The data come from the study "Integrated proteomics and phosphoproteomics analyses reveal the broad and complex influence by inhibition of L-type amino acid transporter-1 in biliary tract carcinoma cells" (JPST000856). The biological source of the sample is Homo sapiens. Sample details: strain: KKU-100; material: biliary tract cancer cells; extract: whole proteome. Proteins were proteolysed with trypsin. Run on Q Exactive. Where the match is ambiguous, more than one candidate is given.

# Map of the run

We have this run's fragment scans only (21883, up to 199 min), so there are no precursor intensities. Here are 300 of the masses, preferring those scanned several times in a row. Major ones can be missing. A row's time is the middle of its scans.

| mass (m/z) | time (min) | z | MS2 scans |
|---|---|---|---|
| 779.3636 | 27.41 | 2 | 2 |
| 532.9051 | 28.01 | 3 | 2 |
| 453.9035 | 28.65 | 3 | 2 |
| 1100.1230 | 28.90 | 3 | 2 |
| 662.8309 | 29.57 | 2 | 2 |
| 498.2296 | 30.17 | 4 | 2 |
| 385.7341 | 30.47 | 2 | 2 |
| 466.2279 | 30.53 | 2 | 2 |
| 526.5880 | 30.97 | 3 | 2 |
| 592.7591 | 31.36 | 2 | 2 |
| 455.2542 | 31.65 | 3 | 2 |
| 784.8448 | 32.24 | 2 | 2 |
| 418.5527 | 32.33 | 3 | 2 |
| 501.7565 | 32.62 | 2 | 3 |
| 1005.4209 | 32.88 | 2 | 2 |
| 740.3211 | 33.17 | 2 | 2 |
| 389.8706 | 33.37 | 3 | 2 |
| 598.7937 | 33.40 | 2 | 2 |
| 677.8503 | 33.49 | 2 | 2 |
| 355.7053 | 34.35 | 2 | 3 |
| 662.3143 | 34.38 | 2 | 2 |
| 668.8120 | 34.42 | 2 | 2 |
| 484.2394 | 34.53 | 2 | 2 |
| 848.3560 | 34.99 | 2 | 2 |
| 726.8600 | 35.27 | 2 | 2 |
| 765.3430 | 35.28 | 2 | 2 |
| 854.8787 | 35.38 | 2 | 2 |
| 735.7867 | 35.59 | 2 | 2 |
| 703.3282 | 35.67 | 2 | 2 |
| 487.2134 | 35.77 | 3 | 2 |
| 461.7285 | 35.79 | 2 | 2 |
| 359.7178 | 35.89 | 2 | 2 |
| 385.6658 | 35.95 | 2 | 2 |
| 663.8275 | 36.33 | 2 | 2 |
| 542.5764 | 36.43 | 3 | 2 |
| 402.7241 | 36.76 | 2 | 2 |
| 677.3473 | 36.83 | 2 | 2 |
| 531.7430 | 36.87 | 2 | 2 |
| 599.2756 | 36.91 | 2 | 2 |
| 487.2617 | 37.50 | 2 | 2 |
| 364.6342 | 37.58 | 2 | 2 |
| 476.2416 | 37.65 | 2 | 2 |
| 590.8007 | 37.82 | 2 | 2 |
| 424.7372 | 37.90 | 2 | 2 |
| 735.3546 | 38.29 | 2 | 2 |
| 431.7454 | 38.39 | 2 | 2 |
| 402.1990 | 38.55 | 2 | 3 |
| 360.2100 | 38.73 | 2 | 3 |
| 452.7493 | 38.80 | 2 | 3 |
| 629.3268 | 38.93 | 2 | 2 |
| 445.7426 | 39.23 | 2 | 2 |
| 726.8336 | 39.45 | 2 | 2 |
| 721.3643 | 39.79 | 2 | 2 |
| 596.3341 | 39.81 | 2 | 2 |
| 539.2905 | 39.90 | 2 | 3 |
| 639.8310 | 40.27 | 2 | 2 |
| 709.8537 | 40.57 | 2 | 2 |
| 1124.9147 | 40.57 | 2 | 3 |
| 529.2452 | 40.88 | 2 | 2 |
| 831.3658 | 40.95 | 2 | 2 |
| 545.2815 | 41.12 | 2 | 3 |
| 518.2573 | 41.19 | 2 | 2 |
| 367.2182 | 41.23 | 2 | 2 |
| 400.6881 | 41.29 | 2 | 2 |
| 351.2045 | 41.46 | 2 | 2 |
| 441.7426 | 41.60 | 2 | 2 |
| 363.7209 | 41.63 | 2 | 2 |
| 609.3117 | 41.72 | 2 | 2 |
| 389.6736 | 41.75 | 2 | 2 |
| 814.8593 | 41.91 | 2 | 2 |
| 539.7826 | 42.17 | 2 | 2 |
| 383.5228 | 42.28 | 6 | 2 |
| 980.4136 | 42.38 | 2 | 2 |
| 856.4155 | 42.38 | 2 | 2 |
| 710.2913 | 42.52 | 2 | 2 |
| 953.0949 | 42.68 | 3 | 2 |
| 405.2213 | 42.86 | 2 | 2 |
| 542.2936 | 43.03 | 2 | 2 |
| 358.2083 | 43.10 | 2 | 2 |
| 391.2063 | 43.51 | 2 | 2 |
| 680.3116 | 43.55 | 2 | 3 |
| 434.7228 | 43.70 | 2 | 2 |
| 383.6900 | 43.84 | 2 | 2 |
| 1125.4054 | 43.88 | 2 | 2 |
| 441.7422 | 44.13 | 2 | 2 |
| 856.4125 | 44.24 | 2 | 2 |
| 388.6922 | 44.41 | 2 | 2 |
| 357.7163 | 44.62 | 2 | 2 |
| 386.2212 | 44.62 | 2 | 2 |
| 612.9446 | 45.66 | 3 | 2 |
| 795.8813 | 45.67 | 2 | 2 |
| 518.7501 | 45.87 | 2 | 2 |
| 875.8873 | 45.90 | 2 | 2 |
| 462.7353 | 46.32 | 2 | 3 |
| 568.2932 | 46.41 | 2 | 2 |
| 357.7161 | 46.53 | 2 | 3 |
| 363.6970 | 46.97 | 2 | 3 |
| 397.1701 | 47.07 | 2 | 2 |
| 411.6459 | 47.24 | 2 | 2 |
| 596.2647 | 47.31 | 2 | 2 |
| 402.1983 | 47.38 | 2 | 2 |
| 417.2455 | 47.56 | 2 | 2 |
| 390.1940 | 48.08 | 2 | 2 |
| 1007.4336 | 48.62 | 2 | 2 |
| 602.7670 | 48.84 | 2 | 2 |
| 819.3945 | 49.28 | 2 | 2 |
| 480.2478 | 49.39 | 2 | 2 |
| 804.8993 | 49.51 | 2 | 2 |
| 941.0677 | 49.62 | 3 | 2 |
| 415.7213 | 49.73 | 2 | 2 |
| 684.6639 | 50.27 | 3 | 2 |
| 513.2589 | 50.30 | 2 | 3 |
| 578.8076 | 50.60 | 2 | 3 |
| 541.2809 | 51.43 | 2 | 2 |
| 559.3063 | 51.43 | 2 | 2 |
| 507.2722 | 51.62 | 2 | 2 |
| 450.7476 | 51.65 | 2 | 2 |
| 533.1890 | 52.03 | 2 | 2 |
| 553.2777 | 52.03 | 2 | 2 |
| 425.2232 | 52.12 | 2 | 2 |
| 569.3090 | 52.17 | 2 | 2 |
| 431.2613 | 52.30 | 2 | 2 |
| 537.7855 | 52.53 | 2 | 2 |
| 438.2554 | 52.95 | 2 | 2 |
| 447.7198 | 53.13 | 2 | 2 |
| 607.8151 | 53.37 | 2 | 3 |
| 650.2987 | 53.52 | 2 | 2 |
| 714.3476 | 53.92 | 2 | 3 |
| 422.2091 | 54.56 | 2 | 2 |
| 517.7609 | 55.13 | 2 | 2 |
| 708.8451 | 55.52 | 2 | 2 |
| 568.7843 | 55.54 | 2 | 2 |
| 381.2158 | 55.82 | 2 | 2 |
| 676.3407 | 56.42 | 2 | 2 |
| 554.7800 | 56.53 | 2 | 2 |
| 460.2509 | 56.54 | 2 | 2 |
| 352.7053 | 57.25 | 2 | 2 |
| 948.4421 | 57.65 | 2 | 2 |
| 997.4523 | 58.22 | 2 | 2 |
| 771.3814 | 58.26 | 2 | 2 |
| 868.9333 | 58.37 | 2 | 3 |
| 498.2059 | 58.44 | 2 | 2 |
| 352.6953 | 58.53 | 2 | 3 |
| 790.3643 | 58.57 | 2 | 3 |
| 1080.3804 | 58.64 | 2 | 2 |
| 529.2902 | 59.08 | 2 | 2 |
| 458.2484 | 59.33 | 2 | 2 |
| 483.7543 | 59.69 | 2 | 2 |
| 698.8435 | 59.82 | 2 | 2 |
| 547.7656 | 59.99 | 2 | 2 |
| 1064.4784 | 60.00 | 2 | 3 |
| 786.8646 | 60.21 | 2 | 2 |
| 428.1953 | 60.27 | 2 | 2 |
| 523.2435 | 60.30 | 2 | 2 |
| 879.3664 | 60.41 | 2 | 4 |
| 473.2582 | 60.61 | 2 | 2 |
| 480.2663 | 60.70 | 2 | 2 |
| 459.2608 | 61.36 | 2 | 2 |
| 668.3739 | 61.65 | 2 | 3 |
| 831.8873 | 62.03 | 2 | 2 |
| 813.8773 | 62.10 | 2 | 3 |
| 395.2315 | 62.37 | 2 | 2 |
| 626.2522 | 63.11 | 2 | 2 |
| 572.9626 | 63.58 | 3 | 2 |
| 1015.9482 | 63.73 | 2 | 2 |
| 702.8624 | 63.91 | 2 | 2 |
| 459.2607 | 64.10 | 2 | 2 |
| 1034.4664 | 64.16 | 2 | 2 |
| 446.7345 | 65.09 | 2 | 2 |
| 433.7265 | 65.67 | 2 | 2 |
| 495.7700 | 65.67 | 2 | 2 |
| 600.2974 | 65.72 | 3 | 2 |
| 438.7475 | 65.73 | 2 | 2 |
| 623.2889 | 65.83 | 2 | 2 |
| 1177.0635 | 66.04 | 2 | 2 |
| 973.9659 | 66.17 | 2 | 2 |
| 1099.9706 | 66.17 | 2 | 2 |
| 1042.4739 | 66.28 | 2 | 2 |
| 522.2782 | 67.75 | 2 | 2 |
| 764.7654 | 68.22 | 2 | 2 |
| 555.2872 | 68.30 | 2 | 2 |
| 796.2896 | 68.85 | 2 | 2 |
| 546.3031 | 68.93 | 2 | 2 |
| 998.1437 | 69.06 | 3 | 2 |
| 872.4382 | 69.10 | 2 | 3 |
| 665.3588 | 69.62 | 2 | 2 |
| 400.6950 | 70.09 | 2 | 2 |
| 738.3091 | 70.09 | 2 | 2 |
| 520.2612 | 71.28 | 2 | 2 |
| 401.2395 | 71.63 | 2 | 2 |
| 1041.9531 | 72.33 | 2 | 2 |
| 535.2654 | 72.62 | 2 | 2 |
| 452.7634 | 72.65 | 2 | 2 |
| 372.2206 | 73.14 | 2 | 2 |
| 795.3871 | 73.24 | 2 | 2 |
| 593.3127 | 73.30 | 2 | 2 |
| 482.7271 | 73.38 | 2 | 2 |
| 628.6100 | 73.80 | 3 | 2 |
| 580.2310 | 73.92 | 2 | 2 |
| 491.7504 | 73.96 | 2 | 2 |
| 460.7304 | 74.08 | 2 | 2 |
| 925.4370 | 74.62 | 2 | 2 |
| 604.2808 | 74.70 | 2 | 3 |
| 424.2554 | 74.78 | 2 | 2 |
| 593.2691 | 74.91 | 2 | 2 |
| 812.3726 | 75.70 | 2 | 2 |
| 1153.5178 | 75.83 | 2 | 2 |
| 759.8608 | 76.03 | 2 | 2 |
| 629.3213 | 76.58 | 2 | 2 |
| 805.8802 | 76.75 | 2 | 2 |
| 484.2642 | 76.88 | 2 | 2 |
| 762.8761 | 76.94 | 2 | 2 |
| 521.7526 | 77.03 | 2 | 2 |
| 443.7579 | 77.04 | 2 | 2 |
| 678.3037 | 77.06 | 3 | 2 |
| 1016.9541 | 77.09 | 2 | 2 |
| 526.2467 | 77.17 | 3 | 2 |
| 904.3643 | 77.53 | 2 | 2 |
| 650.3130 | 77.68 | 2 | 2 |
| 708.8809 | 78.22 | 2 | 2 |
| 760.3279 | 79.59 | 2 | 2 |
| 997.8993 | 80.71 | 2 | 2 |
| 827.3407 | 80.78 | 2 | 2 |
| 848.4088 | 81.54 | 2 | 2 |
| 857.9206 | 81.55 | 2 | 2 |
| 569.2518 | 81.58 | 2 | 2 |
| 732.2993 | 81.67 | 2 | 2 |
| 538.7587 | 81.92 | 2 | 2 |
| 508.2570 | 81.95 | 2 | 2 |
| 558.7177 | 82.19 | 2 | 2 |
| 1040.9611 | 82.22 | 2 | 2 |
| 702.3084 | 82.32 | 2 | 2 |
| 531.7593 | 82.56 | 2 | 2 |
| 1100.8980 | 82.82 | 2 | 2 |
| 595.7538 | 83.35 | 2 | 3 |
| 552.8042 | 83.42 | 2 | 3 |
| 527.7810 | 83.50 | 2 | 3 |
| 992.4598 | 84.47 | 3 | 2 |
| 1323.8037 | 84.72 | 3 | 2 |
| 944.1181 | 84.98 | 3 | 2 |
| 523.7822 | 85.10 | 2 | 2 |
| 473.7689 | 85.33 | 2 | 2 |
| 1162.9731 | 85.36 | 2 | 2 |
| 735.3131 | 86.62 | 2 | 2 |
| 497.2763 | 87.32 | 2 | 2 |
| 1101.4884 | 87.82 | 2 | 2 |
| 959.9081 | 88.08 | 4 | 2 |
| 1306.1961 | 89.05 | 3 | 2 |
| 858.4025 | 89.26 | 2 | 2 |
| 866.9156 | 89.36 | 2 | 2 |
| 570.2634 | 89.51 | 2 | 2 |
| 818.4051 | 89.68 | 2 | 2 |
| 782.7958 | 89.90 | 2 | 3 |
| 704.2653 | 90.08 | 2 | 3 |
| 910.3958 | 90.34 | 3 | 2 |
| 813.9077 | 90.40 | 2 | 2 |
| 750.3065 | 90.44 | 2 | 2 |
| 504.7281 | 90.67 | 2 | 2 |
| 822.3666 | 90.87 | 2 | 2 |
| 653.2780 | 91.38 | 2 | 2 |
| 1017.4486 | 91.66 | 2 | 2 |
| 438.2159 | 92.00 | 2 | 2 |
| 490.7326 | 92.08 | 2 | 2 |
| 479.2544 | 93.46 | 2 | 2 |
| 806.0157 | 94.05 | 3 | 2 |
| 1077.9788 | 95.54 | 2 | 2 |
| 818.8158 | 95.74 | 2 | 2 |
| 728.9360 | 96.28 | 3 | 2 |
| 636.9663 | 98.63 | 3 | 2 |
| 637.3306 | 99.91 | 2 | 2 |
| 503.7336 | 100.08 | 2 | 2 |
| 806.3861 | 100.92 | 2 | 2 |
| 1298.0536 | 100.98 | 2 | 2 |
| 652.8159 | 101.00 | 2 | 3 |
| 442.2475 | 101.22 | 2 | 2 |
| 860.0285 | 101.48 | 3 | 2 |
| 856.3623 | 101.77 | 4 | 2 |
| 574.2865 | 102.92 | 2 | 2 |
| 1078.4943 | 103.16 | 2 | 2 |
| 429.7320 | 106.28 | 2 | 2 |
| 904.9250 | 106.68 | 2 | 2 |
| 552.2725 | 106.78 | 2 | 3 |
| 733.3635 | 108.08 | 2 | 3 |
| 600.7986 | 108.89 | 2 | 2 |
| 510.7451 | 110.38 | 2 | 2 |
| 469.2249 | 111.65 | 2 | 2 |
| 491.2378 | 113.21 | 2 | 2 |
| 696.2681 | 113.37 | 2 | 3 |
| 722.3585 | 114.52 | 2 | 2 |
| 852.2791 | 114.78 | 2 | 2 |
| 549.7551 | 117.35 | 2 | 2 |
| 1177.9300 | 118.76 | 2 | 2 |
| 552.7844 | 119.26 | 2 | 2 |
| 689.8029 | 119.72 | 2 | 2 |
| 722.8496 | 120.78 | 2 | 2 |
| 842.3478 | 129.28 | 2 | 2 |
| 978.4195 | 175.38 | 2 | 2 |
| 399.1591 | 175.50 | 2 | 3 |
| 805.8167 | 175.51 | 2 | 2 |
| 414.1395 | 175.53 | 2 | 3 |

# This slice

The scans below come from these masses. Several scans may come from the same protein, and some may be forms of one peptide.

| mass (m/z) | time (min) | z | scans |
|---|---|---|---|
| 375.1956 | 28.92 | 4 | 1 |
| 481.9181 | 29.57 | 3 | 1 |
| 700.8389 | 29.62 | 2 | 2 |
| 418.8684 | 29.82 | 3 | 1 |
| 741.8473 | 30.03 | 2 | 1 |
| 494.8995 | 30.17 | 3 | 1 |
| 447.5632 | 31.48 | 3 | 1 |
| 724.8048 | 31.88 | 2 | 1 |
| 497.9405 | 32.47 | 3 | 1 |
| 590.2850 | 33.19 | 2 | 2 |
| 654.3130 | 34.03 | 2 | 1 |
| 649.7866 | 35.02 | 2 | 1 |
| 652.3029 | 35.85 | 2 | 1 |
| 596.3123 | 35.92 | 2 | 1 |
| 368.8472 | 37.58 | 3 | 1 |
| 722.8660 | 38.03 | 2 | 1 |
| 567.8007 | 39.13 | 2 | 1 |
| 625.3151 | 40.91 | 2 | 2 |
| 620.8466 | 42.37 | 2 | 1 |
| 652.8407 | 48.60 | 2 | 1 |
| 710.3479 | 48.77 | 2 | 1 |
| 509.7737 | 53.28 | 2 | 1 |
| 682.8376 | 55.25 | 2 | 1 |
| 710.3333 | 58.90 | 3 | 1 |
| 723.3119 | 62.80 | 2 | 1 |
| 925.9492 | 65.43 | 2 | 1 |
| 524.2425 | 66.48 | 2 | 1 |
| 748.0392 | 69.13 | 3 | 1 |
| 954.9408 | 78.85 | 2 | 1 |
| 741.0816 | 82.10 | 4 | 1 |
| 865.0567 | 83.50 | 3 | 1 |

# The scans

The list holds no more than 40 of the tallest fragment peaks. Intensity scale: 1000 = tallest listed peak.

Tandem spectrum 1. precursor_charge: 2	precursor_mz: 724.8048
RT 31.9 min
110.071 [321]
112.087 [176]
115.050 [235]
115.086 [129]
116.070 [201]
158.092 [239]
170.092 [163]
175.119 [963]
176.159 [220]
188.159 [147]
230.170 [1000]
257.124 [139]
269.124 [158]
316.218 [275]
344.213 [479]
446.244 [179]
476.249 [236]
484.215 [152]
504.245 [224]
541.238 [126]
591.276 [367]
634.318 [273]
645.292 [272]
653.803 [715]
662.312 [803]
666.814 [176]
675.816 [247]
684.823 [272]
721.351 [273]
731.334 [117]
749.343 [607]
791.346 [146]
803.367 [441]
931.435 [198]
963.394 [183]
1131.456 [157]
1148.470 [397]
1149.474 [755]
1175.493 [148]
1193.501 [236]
Proposed sequence: [TMT6plex]-NC[Carbamidomethyl]SASTS[Phospho]QER (confidence 0.65) or [TMT6plex]-NC[Carbamidomethyl]SAST[Phospho]SQER (confidence 0.10) or something else (confidence 0.25)
Same sequence; the site is what is uncertain.
Marked peaks for the leading candidate: 112.087 imm R-NH3, 158.092 y1-NH3, 175.119 y1, 230.170 tag ion, 316.218 a1, 344.213 b1, 476.249 a2, 504.245 b2, 591.276 b3, 634.318 a4, 645.292 b4-NH3, 662.312 b4, 675.816 parent-H3PO4++, 721.351 a5, 731.334 b5-H2O, 749.343 b5

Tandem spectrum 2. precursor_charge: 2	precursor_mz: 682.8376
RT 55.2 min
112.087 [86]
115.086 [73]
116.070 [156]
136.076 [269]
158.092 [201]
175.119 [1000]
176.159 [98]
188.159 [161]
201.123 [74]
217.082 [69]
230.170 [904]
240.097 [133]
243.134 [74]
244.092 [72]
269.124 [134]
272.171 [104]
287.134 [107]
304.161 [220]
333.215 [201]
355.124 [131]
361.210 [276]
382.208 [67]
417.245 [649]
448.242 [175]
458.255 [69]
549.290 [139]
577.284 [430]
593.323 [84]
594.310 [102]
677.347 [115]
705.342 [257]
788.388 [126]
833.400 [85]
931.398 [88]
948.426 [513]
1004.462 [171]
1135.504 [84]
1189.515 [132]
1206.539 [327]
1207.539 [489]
Proposed sequence: [TMT6plex]-MSEQQDLER (confidence 0.99)
Marked peaks: 112.087 imm R-NH3, 158.092 y1-NH3, 175.119 y1, 217.082 internal SE, 230.170 tag ion, 243.134 internal LE, 244.092 internal QD, 287.134 y2-NH3, 304.161 y2, 333.215 a1, 361.210 b1, 417.245 y3, 448.242 b2, 549.290 a3, 577.284 b3, 677.347 a4, 705.342 b4, 788.388 y6, 833.400 b5, 931.398 b6-NH3, 948.426 b6, 1004.462 y8

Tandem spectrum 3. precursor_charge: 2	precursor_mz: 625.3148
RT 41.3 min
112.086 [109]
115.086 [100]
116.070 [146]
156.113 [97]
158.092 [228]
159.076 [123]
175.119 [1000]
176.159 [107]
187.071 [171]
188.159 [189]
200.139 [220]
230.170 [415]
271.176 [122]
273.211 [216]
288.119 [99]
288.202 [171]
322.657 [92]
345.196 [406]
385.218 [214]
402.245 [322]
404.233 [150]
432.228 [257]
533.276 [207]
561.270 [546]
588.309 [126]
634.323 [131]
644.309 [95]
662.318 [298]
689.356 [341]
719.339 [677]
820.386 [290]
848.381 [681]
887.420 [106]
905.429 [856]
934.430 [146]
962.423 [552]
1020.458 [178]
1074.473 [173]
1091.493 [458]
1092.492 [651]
Proposed sequence: [TMT6plex]-DSETGENIR (confidence 0.99)
Marked peaks: 112.086 imm R-NH3, 158.092 y1-NH3, 159.076 internal TG, 175.119 y1, 187.071 internal GE, 230.170 tag ion, 271.176 y2-NH3, 288.119 internal ETG, 288.202 y2, 345.196 b1, 385.218 y3-NH3, 402.245 y3, 404.233 a2, 432.228 b2, 533.276 a3, 561.270 b3, 588.309 y5, 634.323 a4, 644.309 b4-H2O, 662.318 b4, 689.356 y6, 719.339 b5, 820.386 a6, 848.381 b6, 887.420 y8-H2O, 905.429 y8, 934.430 a7, 962.423 b7

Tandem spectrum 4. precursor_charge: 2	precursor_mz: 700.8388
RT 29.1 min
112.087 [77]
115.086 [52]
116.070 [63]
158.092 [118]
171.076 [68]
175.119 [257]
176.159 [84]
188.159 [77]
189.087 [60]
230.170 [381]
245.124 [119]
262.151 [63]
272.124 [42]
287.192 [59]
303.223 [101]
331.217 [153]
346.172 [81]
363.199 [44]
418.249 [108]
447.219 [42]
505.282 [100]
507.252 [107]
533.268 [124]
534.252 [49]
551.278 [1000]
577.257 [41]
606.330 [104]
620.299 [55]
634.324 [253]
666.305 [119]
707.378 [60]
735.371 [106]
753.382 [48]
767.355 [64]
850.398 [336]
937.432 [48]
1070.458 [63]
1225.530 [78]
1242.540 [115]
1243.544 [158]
Proposed sequence: [TMT6plex]-TSSETN[Deamidated]STTSR (confidence 0.99)
Marked peaks: 112.087 imm R-NH3, 158.092 y1-NH3, 171.076 internal ST-H2O, 175.119 y1, 189.087 internal ST, 230.170 tag ion, 245.124 y2-NH3, 262.151 y2, 303.223 a1, 331.217 b1, 346.172 y3-NH3, 363.199 y3, 418.249 b2, 447.219 y4-NH3, 505.282 b3, 533.268 y5-H2O, 534.252 y5-NH3, 551.278 y5, 606.330 a4, 634.324 b4, 666.305 y6, 707.378 a5, 735.371 b5, 767.355 y7, 850.398 b6, 937.432 b7, 1070.458 y10

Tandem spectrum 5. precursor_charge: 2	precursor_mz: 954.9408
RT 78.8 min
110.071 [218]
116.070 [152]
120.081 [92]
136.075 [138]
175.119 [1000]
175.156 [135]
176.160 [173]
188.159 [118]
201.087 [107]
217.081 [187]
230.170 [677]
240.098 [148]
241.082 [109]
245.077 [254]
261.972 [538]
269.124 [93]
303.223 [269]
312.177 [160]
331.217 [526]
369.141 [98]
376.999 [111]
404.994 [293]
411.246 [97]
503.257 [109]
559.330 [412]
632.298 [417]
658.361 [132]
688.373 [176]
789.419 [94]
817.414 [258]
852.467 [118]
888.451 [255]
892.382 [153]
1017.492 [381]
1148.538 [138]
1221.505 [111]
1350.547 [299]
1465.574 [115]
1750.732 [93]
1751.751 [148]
Proposed sequence: [TMT6plex]-TIDEEAEMEEQAER (confidence 0.99)
Marked peaks: 175.119 y1, 201.087 internal EA, 217.081 internal DE-CO, 230.170 tag ion, 245.077 internal DE, 303.223 a1, 331.217 b1, 503.257 y4, 559.330 b3, 632.298 y5, 688.373 b4, 789.419 a5, 817.414 b5, 888.451 b6, 892.382 y7, 1017.492 b7, 1148.538 b8, 1221.505 y10, 1350.547 y11, 1465.574 y12

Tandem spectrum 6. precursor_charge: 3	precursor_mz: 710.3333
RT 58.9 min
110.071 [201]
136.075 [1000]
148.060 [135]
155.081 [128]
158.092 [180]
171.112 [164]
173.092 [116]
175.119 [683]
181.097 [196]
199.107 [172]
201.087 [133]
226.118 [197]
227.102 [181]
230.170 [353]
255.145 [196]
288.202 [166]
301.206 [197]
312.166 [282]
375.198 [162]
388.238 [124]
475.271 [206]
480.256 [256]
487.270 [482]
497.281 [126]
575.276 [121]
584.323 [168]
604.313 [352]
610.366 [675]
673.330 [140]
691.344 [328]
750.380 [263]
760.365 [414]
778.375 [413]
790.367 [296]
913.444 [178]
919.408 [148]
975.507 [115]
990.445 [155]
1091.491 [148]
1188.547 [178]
Proposed sequence: [TMT6plex]-ASSESSYPTAESQAEAER (confidence 0.99)
Marked peaks: 136.075 imm Y, 155.081 internal TA-H2O, 158.092 y1-NH3, 171.112 internal PT-CO, 173.092 internal TA, 175.119 y1, 181.097 internal PT-H2O, 199.107 internal PT, 201.087 internal AE, 230.170 tag ion, 301.206 b1, 375.198 y3, 388.238 b2, 475.271 b3, 575.276 y5, 604.313 b4, 673.330 b5-H2O, 691.344 b5, 750.380 a6, 760.365 b6-H2O, 778.375 b6, 790.367 y7, 919.408 y8, 990.445 y9, 1091.491 y10, 1188.547 y11

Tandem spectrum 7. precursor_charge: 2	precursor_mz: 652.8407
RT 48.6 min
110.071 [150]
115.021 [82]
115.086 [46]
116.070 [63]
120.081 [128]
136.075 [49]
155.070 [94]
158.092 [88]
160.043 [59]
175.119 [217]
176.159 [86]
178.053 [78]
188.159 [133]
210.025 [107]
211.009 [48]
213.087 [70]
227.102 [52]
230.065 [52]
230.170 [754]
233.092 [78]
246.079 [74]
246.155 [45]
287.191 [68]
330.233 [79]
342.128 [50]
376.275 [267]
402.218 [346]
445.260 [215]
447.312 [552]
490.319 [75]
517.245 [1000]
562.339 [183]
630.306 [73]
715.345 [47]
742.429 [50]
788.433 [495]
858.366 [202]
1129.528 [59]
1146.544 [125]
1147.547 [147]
Proposed sequence: [TMT6plex]-GDDPEDAK[TMT6plex] (confidence 0.99)
Marked peaks: 213.087 internal DP, 227.102 internal PE, 230.170 tag ion, 287.191 b1, 342.128 internal DPE, 376.275 y1, 402.218 b2, 447.312 y2, 517.245 b3, 562.339 y3, 788.433 y5, 858.366 b6

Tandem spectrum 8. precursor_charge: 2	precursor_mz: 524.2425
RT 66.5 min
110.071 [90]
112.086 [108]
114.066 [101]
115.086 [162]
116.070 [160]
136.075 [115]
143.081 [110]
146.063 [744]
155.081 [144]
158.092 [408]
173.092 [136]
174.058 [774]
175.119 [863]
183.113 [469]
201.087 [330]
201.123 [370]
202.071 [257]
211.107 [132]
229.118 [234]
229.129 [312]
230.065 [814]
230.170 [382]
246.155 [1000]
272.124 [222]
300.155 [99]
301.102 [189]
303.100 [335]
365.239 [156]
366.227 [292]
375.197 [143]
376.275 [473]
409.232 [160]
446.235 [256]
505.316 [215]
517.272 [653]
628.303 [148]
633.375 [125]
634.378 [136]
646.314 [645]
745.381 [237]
Proposed sequence: [Acetyl]-MEVEAAEAR (confidence 0.99)
Marked peaks: 112.086 imm R-NH3, 115.086 internal AA-CO, 143.081 internal AA, 146.063 a1, 158.092 y1-NH3, 173.092 internal EA-CO, 174.058 b1, 175.119 y1, 201.087 internal EA, 201.123 internal EV-CO, 211.107 internal EV-H2O, 229.118 internal EV, 229.129 y2-NH3, 246.155 y2, 272.124 internal EAA, 300.155 internal VEA, 303.100 b2, 375.197 y3, 446.235 y4, 517.272 y5, 628.303 y6-H2O, 646.314 y6, 745.381 y7

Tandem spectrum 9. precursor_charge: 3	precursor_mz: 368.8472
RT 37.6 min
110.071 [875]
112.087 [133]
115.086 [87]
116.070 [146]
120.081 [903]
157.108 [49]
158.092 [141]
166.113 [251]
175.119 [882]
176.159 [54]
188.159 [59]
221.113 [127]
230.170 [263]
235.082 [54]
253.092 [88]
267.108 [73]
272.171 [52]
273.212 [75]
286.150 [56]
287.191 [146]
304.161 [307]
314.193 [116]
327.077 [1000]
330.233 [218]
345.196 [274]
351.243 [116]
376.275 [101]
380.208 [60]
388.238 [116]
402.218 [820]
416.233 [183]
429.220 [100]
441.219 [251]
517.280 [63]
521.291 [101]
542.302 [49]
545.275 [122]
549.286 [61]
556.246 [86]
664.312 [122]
Proposed sequence: [TMT6plex]-GDFN[Deamidated]HER (confidence 0.99)
Marked peaks: 110.071 imm H, 112.087 imm R-NH3, 120.081 imm F, 157.108 y1-H2O, 158.092 y1-NH3, 175.119 y1, 221.113 y3++, 230.170 tag ion, 253.092 internal N[Deamidated]H, 267.108 internal HE, 286.150 y2-H2O, 287.191 b1, 304.161 y2, 402.218 b2, 441.219 y3, 521.291 a3, 549.286 b3, 556.246 y4, 664.312 b4

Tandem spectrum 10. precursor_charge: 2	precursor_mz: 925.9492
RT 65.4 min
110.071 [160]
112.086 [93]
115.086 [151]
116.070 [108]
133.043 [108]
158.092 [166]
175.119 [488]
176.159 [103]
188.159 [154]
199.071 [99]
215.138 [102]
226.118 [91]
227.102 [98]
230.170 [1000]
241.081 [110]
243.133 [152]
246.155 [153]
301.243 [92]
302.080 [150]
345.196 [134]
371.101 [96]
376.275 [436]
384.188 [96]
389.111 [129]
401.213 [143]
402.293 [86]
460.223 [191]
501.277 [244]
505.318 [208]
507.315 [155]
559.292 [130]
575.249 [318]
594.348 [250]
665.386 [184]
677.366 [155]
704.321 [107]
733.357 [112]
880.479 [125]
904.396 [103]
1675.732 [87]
Proposed sequence: [TMT6plex]-SLTVSDDAESSEPER (confidence 0.65) or something else (confidence 0.35)
Marked peaks: 112.086 imm R-NH3, 158.092 y1-NH3, 175.119 y1, 230.170 tag ion, 384.188 y3-NH3, 401.213 y3, 402.293 a2, 704.321 y6, 904.396 y8

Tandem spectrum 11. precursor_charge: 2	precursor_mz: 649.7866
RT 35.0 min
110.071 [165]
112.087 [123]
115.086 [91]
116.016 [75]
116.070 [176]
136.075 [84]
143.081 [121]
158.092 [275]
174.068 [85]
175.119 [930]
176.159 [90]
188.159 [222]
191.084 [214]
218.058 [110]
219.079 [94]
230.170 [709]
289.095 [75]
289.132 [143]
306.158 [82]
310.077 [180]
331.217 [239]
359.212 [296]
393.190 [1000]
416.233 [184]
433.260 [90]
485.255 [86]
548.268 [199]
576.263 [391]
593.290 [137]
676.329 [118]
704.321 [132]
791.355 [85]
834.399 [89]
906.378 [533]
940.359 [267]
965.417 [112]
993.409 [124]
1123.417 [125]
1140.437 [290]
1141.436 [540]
Proposed sequence: [TMT6plex]-EGC[Carbamidomethyl]QSDSMR (confidence 0.99)
Marked peaks: 112.087 imm R-NH3, 158.092 y1-NH3, 175.119 y1, 191.084 internal SM-CO, 218.058 internal GC[Carbamidomethyl], 219.079 internal SM, 230.170 tag ion, 289.095 internal C[Carbamidomethyl]Q, 289.132 y2-NH3, 306.158 y2, 331.217 a1, 359.212 b1, 393.190 y3, 416.233 b2, 548.268 a3, 576.263 b3, 676.329 a4, 704.321 b4, 791.355 b5, 906.378 b6, 940.359 y8, 965.417 a7, 993.409 b7

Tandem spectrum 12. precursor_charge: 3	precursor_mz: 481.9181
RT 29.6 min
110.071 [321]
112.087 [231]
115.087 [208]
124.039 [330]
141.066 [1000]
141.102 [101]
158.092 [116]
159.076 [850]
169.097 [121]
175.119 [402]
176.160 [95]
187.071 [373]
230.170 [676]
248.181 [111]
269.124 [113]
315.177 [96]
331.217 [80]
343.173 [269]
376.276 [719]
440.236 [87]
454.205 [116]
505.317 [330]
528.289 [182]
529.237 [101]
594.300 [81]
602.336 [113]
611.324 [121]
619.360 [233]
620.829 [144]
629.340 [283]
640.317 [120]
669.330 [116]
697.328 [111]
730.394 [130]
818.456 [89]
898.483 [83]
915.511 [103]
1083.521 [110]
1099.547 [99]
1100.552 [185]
Proposed sequence: GEGERPAQNEK[TMT6plex] (confidence 0.99)
Marked peaks: 112.087 imm R-NH3, 141.102 internal PA-CO, 159.076 a2, 169.097 internal PA, 187.071 b2, 230.170 tag ion, 343.173 internal GER, 376.276 y1, 505.317 y2, 529.237 b5, 602.336 y3-NH3, 619.360 y3, 620.829 y9-NH3++, 629.340 y9++, 669.330 a7, 697.328 b7, 730.394 y4-NH3, 818.456 y5, 898.483 y6-NH3, 915.511 y6

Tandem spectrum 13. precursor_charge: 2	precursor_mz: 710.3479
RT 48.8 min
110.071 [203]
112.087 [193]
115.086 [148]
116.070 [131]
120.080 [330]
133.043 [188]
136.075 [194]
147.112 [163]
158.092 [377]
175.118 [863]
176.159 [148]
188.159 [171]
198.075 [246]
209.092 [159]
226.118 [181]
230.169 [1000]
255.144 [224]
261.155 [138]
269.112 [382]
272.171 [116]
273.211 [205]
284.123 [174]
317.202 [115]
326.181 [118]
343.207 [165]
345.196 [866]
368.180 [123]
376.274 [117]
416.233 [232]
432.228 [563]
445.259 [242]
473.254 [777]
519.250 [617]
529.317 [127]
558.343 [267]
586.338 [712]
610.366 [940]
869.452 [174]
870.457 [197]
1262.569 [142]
Proposed sequence: [TMT6plex]-DALGAQ[Deamidated]N[Deamidated]ASGER (confidence 0.95)
Marked peaks: 112.087 imm R-NH3, 158.092 y1-NH3, 175.118 y1, 230.169 tag ion, 317.202 a1, 345.196 b1, 416.233 b2, 519.250 y5, 529.317 b3, 558.343 a4, 586.338 b4

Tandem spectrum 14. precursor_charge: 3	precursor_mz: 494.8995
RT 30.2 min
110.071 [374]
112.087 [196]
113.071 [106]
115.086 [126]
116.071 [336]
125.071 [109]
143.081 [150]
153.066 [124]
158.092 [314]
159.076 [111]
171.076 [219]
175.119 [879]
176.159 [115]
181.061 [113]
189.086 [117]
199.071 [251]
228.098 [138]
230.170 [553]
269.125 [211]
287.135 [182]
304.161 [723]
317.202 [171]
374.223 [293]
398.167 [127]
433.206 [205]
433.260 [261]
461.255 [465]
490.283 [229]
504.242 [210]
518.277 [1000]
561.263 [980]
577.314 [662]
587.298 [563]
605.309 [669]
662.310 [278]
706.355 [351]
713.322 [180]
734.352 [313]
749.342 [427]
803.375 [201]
Proposed sequence: [TMT6plex]-SGSGSESTGAEER (confidence 0.99)
Marked peaks: 112.087 imm R-NH3, 158.092 y1-NH3, 159.076 internal TG, 171.076 internal ST-H2O, 175.119 y1, 189.086 internal ST, 230.170 tag ion, 287.135 y2-NH3, 304.161 y2, 317.202 b1, 374.223 b2, 433.206 y3, 433.260 a3, 461.255 b3, 490.283 a4, 504.242 y4, 518.277 b4, 561.263 y5, 577.314 a5, 587.298 b5-H2O, 605.309 b5, 662.310 y6, 706.355 a6, 734.352 b6, 749.342 y7, 803.375 b7-H2O

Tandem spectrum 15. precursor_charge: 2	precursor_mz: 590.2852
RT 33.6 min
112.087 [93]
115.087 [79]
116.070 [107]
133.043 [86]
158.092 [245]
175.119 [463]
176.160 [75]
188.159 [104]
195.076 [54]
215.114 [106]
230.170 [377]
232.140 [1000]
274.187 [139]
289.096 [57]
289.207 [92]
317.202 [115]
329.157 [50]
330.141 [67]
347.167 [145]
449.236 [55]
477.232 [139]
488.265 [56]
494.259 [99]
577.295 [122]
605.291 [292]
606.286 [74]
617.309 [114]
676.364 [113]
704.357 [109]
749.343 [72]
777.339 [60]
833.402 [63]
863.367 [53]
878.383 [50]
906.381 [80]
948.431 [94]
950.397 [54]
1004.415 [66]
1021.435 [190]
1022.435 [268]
Proposed sequence: [TMT6plex]-SGGGEC[Carbamidomethyl]EVR (confidence 0.99)
Marked peaks: 112.087 imm R-NH3, 133.043 imm C(cam), 158.092 y1-NH3, 175.119 y1, 230.170 tag ion, 274.187 y2, 289.207 a1, 317.202 b1, 488.265 b4, 617.309 b5, 749.343 a6, 777.339 b6, 863.367 y8, 878.383 a7, 906.381 b7

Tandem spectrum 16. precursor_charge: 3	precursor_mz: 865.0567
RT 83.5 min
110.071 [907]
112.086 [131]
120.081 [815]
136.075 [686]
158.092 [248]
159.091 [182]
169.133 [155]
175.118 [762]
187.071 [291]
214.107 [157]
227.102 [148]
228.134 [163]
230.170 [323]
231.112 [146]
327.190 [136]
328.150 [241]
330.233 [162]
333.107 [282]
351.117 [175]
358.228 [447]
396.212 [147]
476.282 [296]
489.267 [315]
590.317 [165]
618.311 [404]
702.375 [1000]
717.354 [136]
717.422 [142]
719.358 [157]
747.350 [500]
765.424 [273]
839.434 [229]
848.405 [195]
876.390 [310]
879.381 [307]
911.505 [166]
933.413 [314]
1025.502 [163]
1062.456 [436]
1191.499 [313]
Proposed sequence: [TMT6plex]-QMEEEGEEFTEGEHPETLSR (confidence 0.99)
Marked peaks: 110.071 imm H, 112.086 imm R-NH3, 120.081 imm F, 158.092 y1-NH3, 175.118 y1, 187.071 internal EG, 227.102 internal PE, 230.170 tag ion, 328.150 internal PET, 330.233 a1, 358.228 b1, 476.282 y4, 489.267 b2, 590.317 a3, 618.311 b3, 702.375 y6, 719.358 a4, 747.350 b4, 839.434 y7, 876.390 b5, 933.413 b6, 1025.502 y9, 1062.456 b7, 1191.499 b8

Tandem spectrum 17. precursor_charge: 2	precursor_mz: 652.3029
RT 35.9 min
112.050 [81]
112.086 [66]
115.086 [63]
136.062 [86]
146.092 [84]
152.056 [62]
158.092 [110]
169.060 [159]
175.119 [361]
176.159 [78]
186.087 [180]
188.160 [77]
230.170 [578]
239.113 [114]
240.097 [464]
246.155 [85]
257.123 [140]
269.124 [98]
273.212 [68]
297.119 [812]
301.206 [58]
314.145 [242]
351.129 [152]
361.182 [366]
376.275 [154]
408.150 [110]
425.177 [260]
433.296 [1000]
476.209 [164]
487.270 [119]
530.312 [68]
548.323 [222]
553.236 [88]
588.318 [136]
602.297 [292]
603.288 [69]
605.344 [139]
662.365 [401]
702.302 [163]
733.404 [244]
Proposed sequence: [TMT6plex]-AADDPEN[Deamidated]GER (confidence 0.99)
Marked peaks: 112.086 imm R-NH3, 158.092 y1-NH3, 175.119 y1, 230.170 tag ion, 273.212 a1, 301.206 b1, 361.182 y3, 476.209 y4, 487.270 b3, 602.297 b4, 702.302 y6

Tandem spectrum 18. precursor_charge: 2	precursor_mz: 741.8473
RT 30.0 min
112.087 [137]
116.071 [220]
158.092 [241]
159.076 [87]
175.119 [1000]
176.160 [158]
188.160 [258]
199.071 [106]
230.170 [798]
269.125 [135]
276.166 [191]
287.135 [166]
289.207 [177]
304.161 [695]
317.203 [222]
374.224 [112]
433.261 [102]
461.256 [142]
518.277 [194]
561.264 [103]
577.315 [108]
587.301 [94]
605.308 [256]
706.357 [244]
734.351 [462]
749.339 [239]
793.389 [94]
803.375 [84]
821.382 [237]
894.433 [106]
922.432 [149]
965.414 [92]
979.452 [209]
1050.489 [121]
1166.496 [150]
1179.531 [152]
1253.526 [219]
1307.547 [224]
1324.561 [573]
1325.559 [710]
Same neutral mass as scan 14, in a different charge state and at about the same time. Shared peaks include that scan's b3, b4, b5, b6, y1, y2, y5 and y7.
Proposed sequence: [TMT6plex]-SGSGSESTGAEER (confidence 0.99)
Marked peaks: 112.087 imm R-NH3, 158.092 y1-NH3, 159.076 internal TG, 175.119 y1, 230.170 tag ion, 287.135 y2-NH3, 289.207 a1, 304.161 y2, 317.203 b1, 374.224 b2, 433.261 a3, 461.256 b3, 518.277 b4, 561.264 y5, 577.315 a5, 587.301 b5-H2O, 605.308 b5, 706.357 a6, 734.351 b6, 749.339 y7, 793.389 a7, 803.375 b7-H2O, 821.382 b7, 894.433 a8, 922.432 b8, 965.414 y9, 979.452 b9, 1050.489 b10, 1166.496 y12, 1179.531 b11

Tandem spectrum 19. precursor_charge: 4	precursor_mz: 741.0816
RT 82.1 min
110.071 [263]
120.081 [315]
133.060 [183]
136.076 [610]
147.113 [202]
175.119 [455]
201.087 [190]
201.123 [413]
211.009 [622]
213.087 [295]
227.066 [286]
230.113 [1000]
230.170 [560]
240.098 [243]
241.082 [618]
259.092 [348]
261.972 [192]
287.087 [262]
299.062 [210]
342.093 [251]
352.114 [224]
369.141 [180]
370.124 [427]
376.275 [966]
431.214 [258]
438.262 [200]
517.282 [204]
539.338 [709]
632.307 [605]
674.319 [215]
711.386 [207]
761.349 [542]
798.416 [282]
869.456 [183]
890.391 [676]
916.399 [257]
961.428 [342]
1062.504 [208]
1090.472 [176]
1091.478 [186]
Proposed sequence: [TMT6plex]-TEGDEEAEEEQEEN[Deamidated]LEASGDYK[TMT6plex] with an M+1 precursor (confidence 0.70) or [TMT6plex]-TEGDEEAEEEQ[Deamidated]EENLEASGDYK[TMT6plex] with an M+1 precursor (confidence 0.15)
Marked peaks for the leading candidate: 136.076 imm Y, 230.170 tag ion, 376.275 y1, 517.282 b3, 539.338 y2, 632.307 b4, 711.386 y4, 761.349 b5, 798.416 y5, 869.456 y6, 890.391 b6, 961.428 b7, 1090.472 b8, 1091.478 y17-H2O++

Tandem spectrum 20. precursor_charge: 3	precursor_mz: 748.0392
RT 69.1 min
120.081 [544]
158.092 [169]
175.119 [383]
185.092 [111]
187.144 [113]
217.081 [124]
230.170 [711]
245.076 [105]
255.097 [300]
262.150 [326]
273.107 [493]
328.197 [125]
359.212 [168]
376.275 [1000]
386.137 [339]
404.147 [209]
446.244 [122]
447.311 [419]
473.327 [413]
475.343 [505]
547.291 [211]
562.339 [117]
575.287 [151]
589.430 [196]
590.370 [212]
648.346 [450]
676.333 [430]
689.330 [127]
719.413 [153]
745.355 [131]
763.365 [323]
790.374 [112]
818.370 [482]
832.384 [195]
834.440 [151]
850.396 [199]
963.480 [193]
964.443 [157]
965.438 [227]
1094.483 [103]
Proposed sequence: [TMT6plex]-ESTESSNTTIEDEDVK[TMT6plex] (confidence 0.99)
Marked peaks: 230.170 tag ion, 359.212 b1, 376.275 y1, 446.244 b2, 475.343 y2, 547.291 b3, 590.370 y3, 676.333 b4, 719.413 y4, 745.355 b5-H2O, 763.365 b5, 832.384 b6-H2O, 834.440 y5, 850.396 b6, 963.480 y6, 964.443 b7

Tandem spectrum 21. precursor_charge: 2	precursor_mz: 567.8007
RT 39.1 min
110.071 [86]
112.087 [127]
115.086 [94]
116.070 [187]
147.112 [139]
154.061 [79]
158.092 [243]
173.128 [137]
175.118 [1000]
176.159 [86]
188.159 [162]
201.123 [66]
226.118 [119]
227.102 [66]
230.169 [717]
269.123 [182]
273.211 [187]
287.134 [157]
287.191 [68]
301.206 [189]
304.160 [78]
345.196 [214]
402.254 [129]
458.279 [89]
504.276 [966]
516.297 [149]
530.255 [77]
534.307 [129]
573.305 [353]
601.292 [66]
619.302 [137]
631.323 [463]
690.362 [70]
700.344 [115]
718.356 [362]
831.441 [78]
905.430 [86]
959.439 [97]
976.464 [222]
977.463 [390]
Proposed sequence: [TMT6plex]-ATNN[Deamidated]SLER (confidence 0.99)
Marked peaks: 112.087 imm R-NH3, 158.092 y1-NH3, 173.128 internal SL-CO, 175.118 y1, 201.123 internal SL, 230.169 tag ion, 273.211 a1, 287.134 y2-NH3, 301.206 b1, 304.160 y2, 402.254 b2, 504.276 y4, 516.297 b3, 601.292 y5-H2O, 619.302 y5, 631.323 b4, 690.362 a5, 700.344 b5-H2O, 718.356 b5, 831.441 b6

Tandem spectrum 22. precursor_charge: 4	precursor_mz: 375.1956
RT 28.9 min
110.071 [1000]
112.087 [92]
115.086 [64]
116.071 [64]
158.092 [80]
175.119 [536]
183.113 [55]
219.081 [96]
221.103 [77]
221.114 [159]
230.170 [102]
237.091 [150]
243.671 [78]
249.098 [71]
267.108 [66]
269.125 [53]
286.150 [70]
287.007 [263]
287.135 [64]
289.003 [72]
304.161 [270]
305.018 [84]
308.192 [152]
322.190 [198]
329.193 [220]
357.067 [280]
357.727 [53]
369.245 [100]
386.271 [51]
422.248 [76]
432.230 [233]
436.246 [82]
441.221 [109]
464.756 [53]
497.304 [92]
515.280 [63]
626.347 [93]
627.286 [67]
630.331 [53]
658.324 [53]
Proposed sequence: [TMT6plex]-RQEVEGEHER (confidence 0.99)
Marked peaks: 110.071 imm H, 112.087 imm R-NH3, 158.092 y1-NH3, 175.119 y1, 221.114 y3++, 230.170 tag ion, 249.098 internal EH-H2O, 267.108 internal EH, 286.150 y2-H2O, 287.135 y2-NH3, 304.161 y2, 322.190 b3++, 386.271 b1, 436.246 b5++, 441.221 y3, 464.756 b6++, 497.304 b2-NH3, 626.347 b3-NH3, 627.286 y5

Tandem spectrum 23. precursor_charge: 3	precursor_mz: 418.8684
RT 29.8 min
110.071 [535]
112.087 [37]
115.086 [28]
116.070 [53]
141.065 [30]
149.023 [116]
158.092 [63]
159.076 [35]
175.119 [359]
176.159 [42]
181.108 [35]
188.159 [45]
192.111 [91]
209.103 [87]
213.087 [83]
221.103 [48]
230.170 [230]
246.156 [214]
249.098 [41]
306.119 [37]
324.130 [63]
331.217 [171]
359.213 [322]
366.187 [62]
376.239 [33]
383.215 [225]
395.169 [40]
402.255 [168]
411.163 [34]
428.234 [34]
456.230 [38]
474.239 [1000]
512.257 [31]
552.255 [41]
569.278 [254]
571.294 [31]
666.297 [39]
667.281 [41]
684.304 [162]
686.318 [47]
Proposed sequence: [TMT6plex]-EDPDGEHAR (confidence 0.99)
Marked peaks: 110.071 imm H, 112.087 imm R-NH3, 158.092 y1-NH3, 175.119 y1, 181.108 internal HA-CO, 192.111 y3++, 209.103 internal HA, 213.087 internal DP, 230.170 tag ion, 246.156 y2, 306.119 internal GEH-H2O, 324.130 internal GEH, 331.217 a1, 359.213 b1, 366.187 y3-NH3, 383.215 y3, 395.169 internal GEHA, 456.230 b2-H2O, 474.239 b2, 512.257 y4, 552.255 y5-NH3, 569.278 y5, 571.294 b3, 666.297 y6-H2O, 667.281 y6-NH3, 684.304 y6, 686.318 b4

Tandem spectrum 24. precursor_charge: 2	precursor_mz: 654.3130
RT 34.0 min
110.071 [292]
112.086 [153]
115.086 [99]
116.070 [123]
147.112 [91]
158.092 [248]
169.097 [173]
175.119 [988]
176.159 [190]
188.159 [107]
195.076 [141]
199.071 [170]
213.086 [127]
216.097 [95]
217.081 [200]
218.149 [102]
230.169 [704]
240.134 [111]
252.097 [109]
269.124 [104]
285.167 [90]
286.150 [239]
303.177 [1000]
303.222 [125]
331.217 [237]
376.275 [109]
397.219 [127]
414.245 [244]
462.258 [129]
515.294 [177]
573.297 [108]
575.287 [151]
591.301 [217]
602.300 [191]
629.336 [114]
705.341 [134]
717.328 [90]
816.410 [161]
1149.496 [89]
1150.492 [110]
Proposed sequence: [TMT6plex]-TMENQGN[Deamidated]QR (confidence 0.98)
Marked peaks: 112.086 imm R-NH3, 158.092 y1-NH3, 175.119 y1, 230.169 tag ion, 285.167 y2-H2O, 286.150 y2-NH3, 303.177 y2, 303.222 a1, 331.217 b1, 462.258 b2, 591.301 b3, 705.341 b4, 717.328 y6

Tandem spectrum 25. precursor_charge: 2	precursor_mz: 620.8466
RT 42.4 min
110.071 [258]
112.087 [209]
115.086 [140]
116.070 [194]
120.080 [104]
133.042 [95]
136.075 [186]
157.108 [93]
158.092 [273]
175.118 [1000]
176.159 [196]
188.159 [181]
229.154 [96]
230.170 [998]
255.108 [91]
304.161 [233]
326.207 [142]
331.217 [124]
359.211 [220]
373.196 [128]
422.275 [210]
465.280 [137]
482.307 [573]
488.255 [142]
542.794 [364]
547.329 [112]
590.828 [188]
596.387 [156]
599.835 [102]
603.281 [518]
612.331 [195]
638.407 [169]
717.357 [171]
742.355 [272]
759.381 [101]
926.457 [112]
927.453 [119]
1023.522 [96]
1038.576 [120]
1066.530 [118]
Proposed sequence: [TMT6plex]-EEDRPPLR (confidence 0.99)
Marked peaks: 112.087 imm R-NH3, 157.108 y1-H2O, 158.092 y1-NH3, 175.118 y1, 230.170 tag ion, 331.217 a1, 359.211 b1, 465.280 y4-NH3, 482.307 y4, 488.255 b2, 603.281 b3, 612.331 parent-NH3++, 638.407 y5, 742.355 b4-NH3, 759.381 b4

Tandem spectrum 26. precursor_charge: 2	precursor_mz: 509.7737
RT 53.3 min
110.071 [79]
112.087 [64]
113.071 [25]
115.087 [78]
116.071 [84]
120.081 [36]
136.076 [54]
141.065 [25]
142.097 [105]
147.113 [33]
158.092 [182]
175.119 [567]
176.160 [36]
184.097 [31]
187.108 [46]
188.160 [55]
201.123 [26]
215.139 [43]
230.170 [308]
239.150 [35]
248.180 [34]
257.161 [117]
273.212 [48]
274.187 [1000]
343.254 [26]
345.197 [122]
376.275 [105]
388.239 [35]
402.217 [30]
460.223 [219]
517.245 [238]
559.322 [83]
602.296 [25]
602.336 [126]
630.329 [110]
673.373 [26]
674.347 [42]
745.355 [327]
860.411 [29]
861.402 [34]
Proposed sequence: [TMT6plex]-DDGLDVR (confidence 0.80) or [TMT6plex]-DDGIDVR (confidence 0.15)
I/L variants: identical fragment masses.
Marked peaks for the leading candidate: 112.087 imm R-NH3, 158.092 y1-NH3, 175.119 y1, 230.170 tag ion, 257.161 y2-NH3, 274.187 y2, 345.197 b1, 460.223 b2, 517.245 b3, 559.322 y5, 602.336 a4, 630.329 b4, 674.347 y6, 745.355 b5

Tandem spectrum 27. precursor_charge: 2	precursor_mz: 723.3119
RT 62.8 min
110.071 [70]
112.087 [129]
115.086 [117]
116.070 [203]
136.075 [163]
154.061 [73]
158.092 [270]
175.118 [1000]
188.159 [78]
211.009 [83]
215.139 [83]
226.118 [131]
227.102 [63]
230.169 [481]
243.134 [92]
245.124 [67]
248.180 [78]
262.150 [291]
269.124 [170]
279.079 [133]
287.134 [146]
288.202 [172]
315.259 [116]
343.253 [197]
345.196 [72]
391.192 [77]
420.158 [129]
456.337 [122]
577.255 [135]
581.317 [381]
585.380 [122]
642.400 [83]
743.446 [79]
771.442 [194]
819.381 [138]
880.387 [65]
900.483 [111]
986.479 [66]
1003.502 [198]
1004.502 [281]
Proposed sequence: none found

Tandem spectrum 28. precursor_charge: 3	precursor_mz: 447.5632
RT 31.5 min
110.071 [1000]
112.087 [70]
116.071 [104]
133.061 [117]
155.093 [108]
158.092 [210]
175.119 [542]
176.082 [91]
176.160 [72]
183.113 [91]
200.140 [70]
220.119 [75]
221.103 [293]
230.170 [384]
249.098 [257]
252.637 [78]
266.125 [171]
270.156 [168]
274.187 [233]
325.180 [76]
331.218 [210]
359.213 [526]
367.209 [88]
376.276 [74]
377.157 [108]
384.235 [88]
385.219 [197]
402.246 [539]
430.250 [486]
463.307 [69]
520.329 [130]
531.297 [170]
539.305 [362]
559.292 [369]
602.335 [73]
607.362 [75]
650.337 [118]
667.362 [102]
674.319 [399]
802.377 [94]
Proposed sequence: [TMT6plex]-EAEN[Deamidated]QHQVR (confidence 0.99)
Marked peaks: 110.071 imm H, 112.087 imm R-NH3, 158.092 y1-NH3, 175.119 y1, 230.170 tag ion, 266.125 internal QH, 270.156 y4++, 274.187 y2, 331.218 a1, 359.213 b1, 384.235 y3-H2O, 385.219 y3-NH3, 402.246 y3, 430.250 b2, 531.297 a3, 539.305 y4, 559.292 b3, 650.337 y5-NH3, 667.362 y5, 674.319 b4, 802.377 b5

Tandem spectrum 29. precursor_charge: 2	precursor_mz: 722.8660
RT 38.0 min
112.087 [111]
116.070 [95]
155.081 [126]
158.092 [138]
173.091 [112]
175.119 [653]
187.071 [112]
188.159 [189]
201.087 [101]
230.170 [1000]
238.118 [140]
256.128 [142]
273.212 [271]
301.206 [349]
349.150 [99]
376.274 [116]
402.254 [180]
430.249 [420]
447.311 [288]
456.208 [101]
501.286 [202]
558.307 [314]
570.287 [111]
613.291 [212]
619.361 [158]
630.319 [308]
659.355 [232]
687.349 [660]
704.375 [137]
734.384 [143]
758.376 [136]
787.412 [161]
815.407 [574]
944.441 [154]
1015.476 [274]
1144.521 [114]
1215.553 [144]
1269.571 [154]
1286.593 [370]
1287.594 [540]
Proposed sequence: [TMT6plex]-AEAGEQPGTAER (confidence 0.99)
Marked peaks: 112.087 imm R-NH3, 155.081 internal PG, 158.092 y1-NH3, 173.091 internal TA, 175.119 y1, 187.071 internal GE, 201.087 internal EA, 230.170 tag ion, 238.118 internal PGT-H2O, 256.128 internal PGT, 273.212 a1, 301.206 b1, 402.254 a2, 430.249 b2, 456.208 internal PGTAE, 501.286 b3, 558.307 b4, 613.291 y6-NH3, 630.319 y6, 659.355 a5, 687.349 b5, 758.376 y7, 787.412 a6, 815.407 b6, 944.441 y9, 1015.476 y10, 1144.521 y11

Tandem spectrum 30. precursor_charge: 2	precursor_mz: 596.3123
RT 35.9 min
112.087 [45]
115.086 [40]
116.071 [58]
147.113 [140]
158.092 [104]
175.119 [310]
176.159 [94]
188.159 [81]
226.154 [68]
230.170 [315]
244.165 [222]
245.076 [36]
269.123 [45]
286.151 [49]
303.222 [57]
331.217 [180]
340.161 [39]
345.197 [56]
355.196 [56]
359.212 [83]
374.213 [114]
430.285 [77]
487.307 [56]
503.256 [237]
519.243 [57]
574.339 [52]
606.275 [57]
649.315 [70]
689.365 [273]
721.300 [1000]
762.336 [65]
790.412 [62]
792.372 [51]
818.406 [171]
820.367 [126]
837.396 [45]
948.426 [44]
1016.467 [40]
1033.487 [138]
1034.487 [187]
Proposed sequence: [TMT6plex]-TVGSDEAQR (confidence 0.99)
Marked peaks: 112.087 imm R-NH3, 158.092 y1-NH3, 175.119 y1, 230.170 tag ion, 286.151 y2-NH3, 303.222 a1, 331.217 b1, 374.213 y3, 430.285 b2, 487.307 b3, 503.256 y4, 574.339 b4, 689.365 b5, 762.336 y7, 790.412 a6, 818.406 b6

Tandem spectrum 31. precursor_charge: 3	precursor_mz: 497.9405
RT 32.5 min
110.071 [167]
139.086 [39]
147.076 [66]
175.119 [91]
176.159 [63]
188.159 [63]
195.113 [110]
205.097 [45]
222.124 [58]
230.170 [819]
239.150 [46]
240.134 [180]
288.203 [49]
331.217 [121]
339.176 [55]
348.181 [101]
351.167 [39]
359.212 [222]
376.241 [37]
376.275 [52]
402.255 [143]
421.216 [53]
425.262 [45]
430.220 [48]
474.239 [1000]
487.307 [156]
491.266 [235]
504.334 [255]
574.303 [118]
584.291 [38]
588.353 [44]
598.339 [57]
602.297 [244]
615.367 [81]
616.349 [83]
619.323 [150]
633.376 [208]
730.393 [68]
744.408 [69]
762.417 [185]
Proposed sequence: EDQK[TMT6plex]EEK[TMT6plex]Q (confidence 0.98)
Marked peaks: 147.076 y1, 230.170 tag ion, 421.216 b5-H2O++, 430.220 b5++, 487.307 y2-NH3, 504.334 y2, 615.367 y3-H2O, 616.349 y3-NH3, 633.376 y3, 730.393 b4, 744.408 y4-H2O, 762.417 y4

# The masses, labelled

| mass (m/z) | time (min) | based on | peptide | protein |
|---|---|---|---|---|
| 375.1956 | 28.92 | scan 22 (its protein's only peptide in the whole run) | [TMT6plex]-RQEVEGEHER | CEP164 (rests on one peptide) |
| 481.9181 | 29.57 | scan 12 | GEGERPAQNEK[TMT6plex] | HNRNPM |
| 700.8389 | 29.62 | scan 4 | [TMT6plex]-TSSETN[Deamidated]STTSR | BOD1L1 |
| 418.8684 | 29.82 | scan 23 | [TMT6plex]-EDPDGEHAR | HNRNPM |
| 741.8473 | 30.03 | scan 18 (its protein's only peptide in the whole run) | [TMT6plex]-SGSGSESTGAEER | TRIP12 (or a close relative) (rests on one peptide) |
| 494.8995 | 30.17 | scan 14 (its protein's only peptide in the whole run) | [TMT6plex]-SGSGSESTGAEER | TRIP12 (or a close relative) (rests on one peptide) |
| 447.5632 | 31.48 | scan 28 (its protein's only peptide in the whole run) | [TMT6plex]-EAEN[Deamidated]QHQVR | SLC27A4 (rests on one peptide) |
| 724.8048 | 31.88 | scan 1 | [TMT6plex]-NC[Carbamidomethyl]SASTS[Phospho]QER (uncertain) | a variant or close relative of ARL6IP4, if the peptide is right |
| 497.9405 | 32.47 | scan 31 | EDQK[TMT6plex]EEK[TMT6plex]Q | HSPA9 |
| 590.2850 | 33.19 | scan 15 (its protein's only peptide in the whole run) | [TMT6plex]-SGGGEC[Carbamidomethyl]EVR | PARP14 (rests on one peptide) |
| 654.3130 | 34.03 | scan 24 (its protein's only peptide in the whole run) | [TMT6plex]-TMENQGN[Deamidated]QR | RANBP6 (rests on one peptide) |
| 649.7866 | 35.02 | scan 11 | [TMT6plex]-EGC[Carbamidomethyl]QSDSMR | BPTF |
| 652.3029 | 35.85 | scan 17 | [TMT6plex]-AADDPEN[Deamidated]GER | BPTF |
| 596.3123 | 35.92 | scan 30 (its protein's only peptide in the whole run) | [TMT6plex]-TVGSDEAQR | SDHAF3 (rests on one peptide) |
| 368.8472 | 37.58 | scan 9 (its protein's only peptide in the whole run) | [TMT6plex]-GDFN[Deamidated]HER | ATP1B1 (rests on one peptide) |
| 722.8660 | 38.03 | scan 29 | [TMT6plex]-AEAGEQPGTAER | RRP1 |
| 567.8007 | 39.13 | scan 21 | [TMT6plex]-ATNN[Deamidated]SLER | USP5 |
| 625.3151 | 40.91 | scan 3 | [TMT6plex]-DSETGENIR | HSPA9 |
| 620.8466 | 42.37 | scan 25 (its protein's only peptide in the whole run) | [TMT6plex]-EEDRPPLR | COPB1 (rests on one peptide) |
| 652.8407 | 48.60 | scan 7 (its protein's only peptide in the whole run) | [TMT6plex]-GDDPEDAK[TMT6plex] | DDX60L (or a close relative) (rests on one peptide) |
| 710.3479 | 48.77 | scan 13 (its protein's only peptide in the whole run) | [TMT6plex]-DALGAQ[Deamidated]N[Deamidated]ASGER | NARS2 (rests on one peptide) |
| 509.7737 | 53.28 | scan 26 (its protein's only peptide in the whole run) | [TMT6plex]-DDGLDVR (I or L uncertain) | CAND2 (or a close relative) (rests on one peptide) |
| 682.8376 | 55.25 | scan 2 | [TMT6plex]-MSEQQDLER | ECPAS |
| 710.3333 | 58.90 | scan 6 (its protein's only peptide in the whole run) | [TMT6plex]-ASSESSYPTAESQAEAER | GLE1 (rests on one peptide) |
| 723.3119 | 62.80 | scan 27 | not assigned | - |
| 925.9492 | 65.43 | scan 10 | [TMT6plex]-SLTVSDDAESSEPER (uncertain) | BOD1L1, if the peptide is right |
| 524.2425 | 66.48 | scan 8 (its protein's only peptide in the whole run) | [Acetyl]-MEVEAAEAR | ZNF668 (rests on one peptide) |
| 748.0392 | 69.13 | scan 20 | [TMT6plex]-ESTESSNTTIEDEDVK[TMT6plex] | CAMK2D |
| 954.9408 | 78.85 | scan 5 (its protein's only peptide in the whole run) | [TMT6plex]-TIDEEAEMEEQAER | HERC1 (rests on one peptide) |
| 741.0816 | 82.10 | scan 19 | [TMT6plex]-TEGDEEAEEEQEEN[Deamidated]LEASGDYK[TMT6plex] with an M+1 precursor (uncertain) | XRCC6 |
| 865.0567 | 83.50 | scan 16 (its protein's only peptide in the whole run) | [TMT6plex]-QMEEEGEEFTEGEHPETLSR | MTCL1 (rests on one peptide) |

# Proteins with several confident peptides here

- Scans 3 and 31: 2 peptides of Stress-70 protein, mitochondrial (HSPA9, P38646). These scans cover residues 626-634 and 672-679 of its 679 residues.
- Scans 11 and 17: 2 peptides of Nucleosome-remodeling factor subunit BPTF (BPTF, Q12830). These scans cover residues 726-735 and 1239-1247 of its 3046 residues.
- Scans 12 and 23: 2 peptides of Heterogeneous nuclear ribonucleoprotein M (HNRNPM, P52272). These scans cover residues 38-48 and 146-154 of its 730 residues.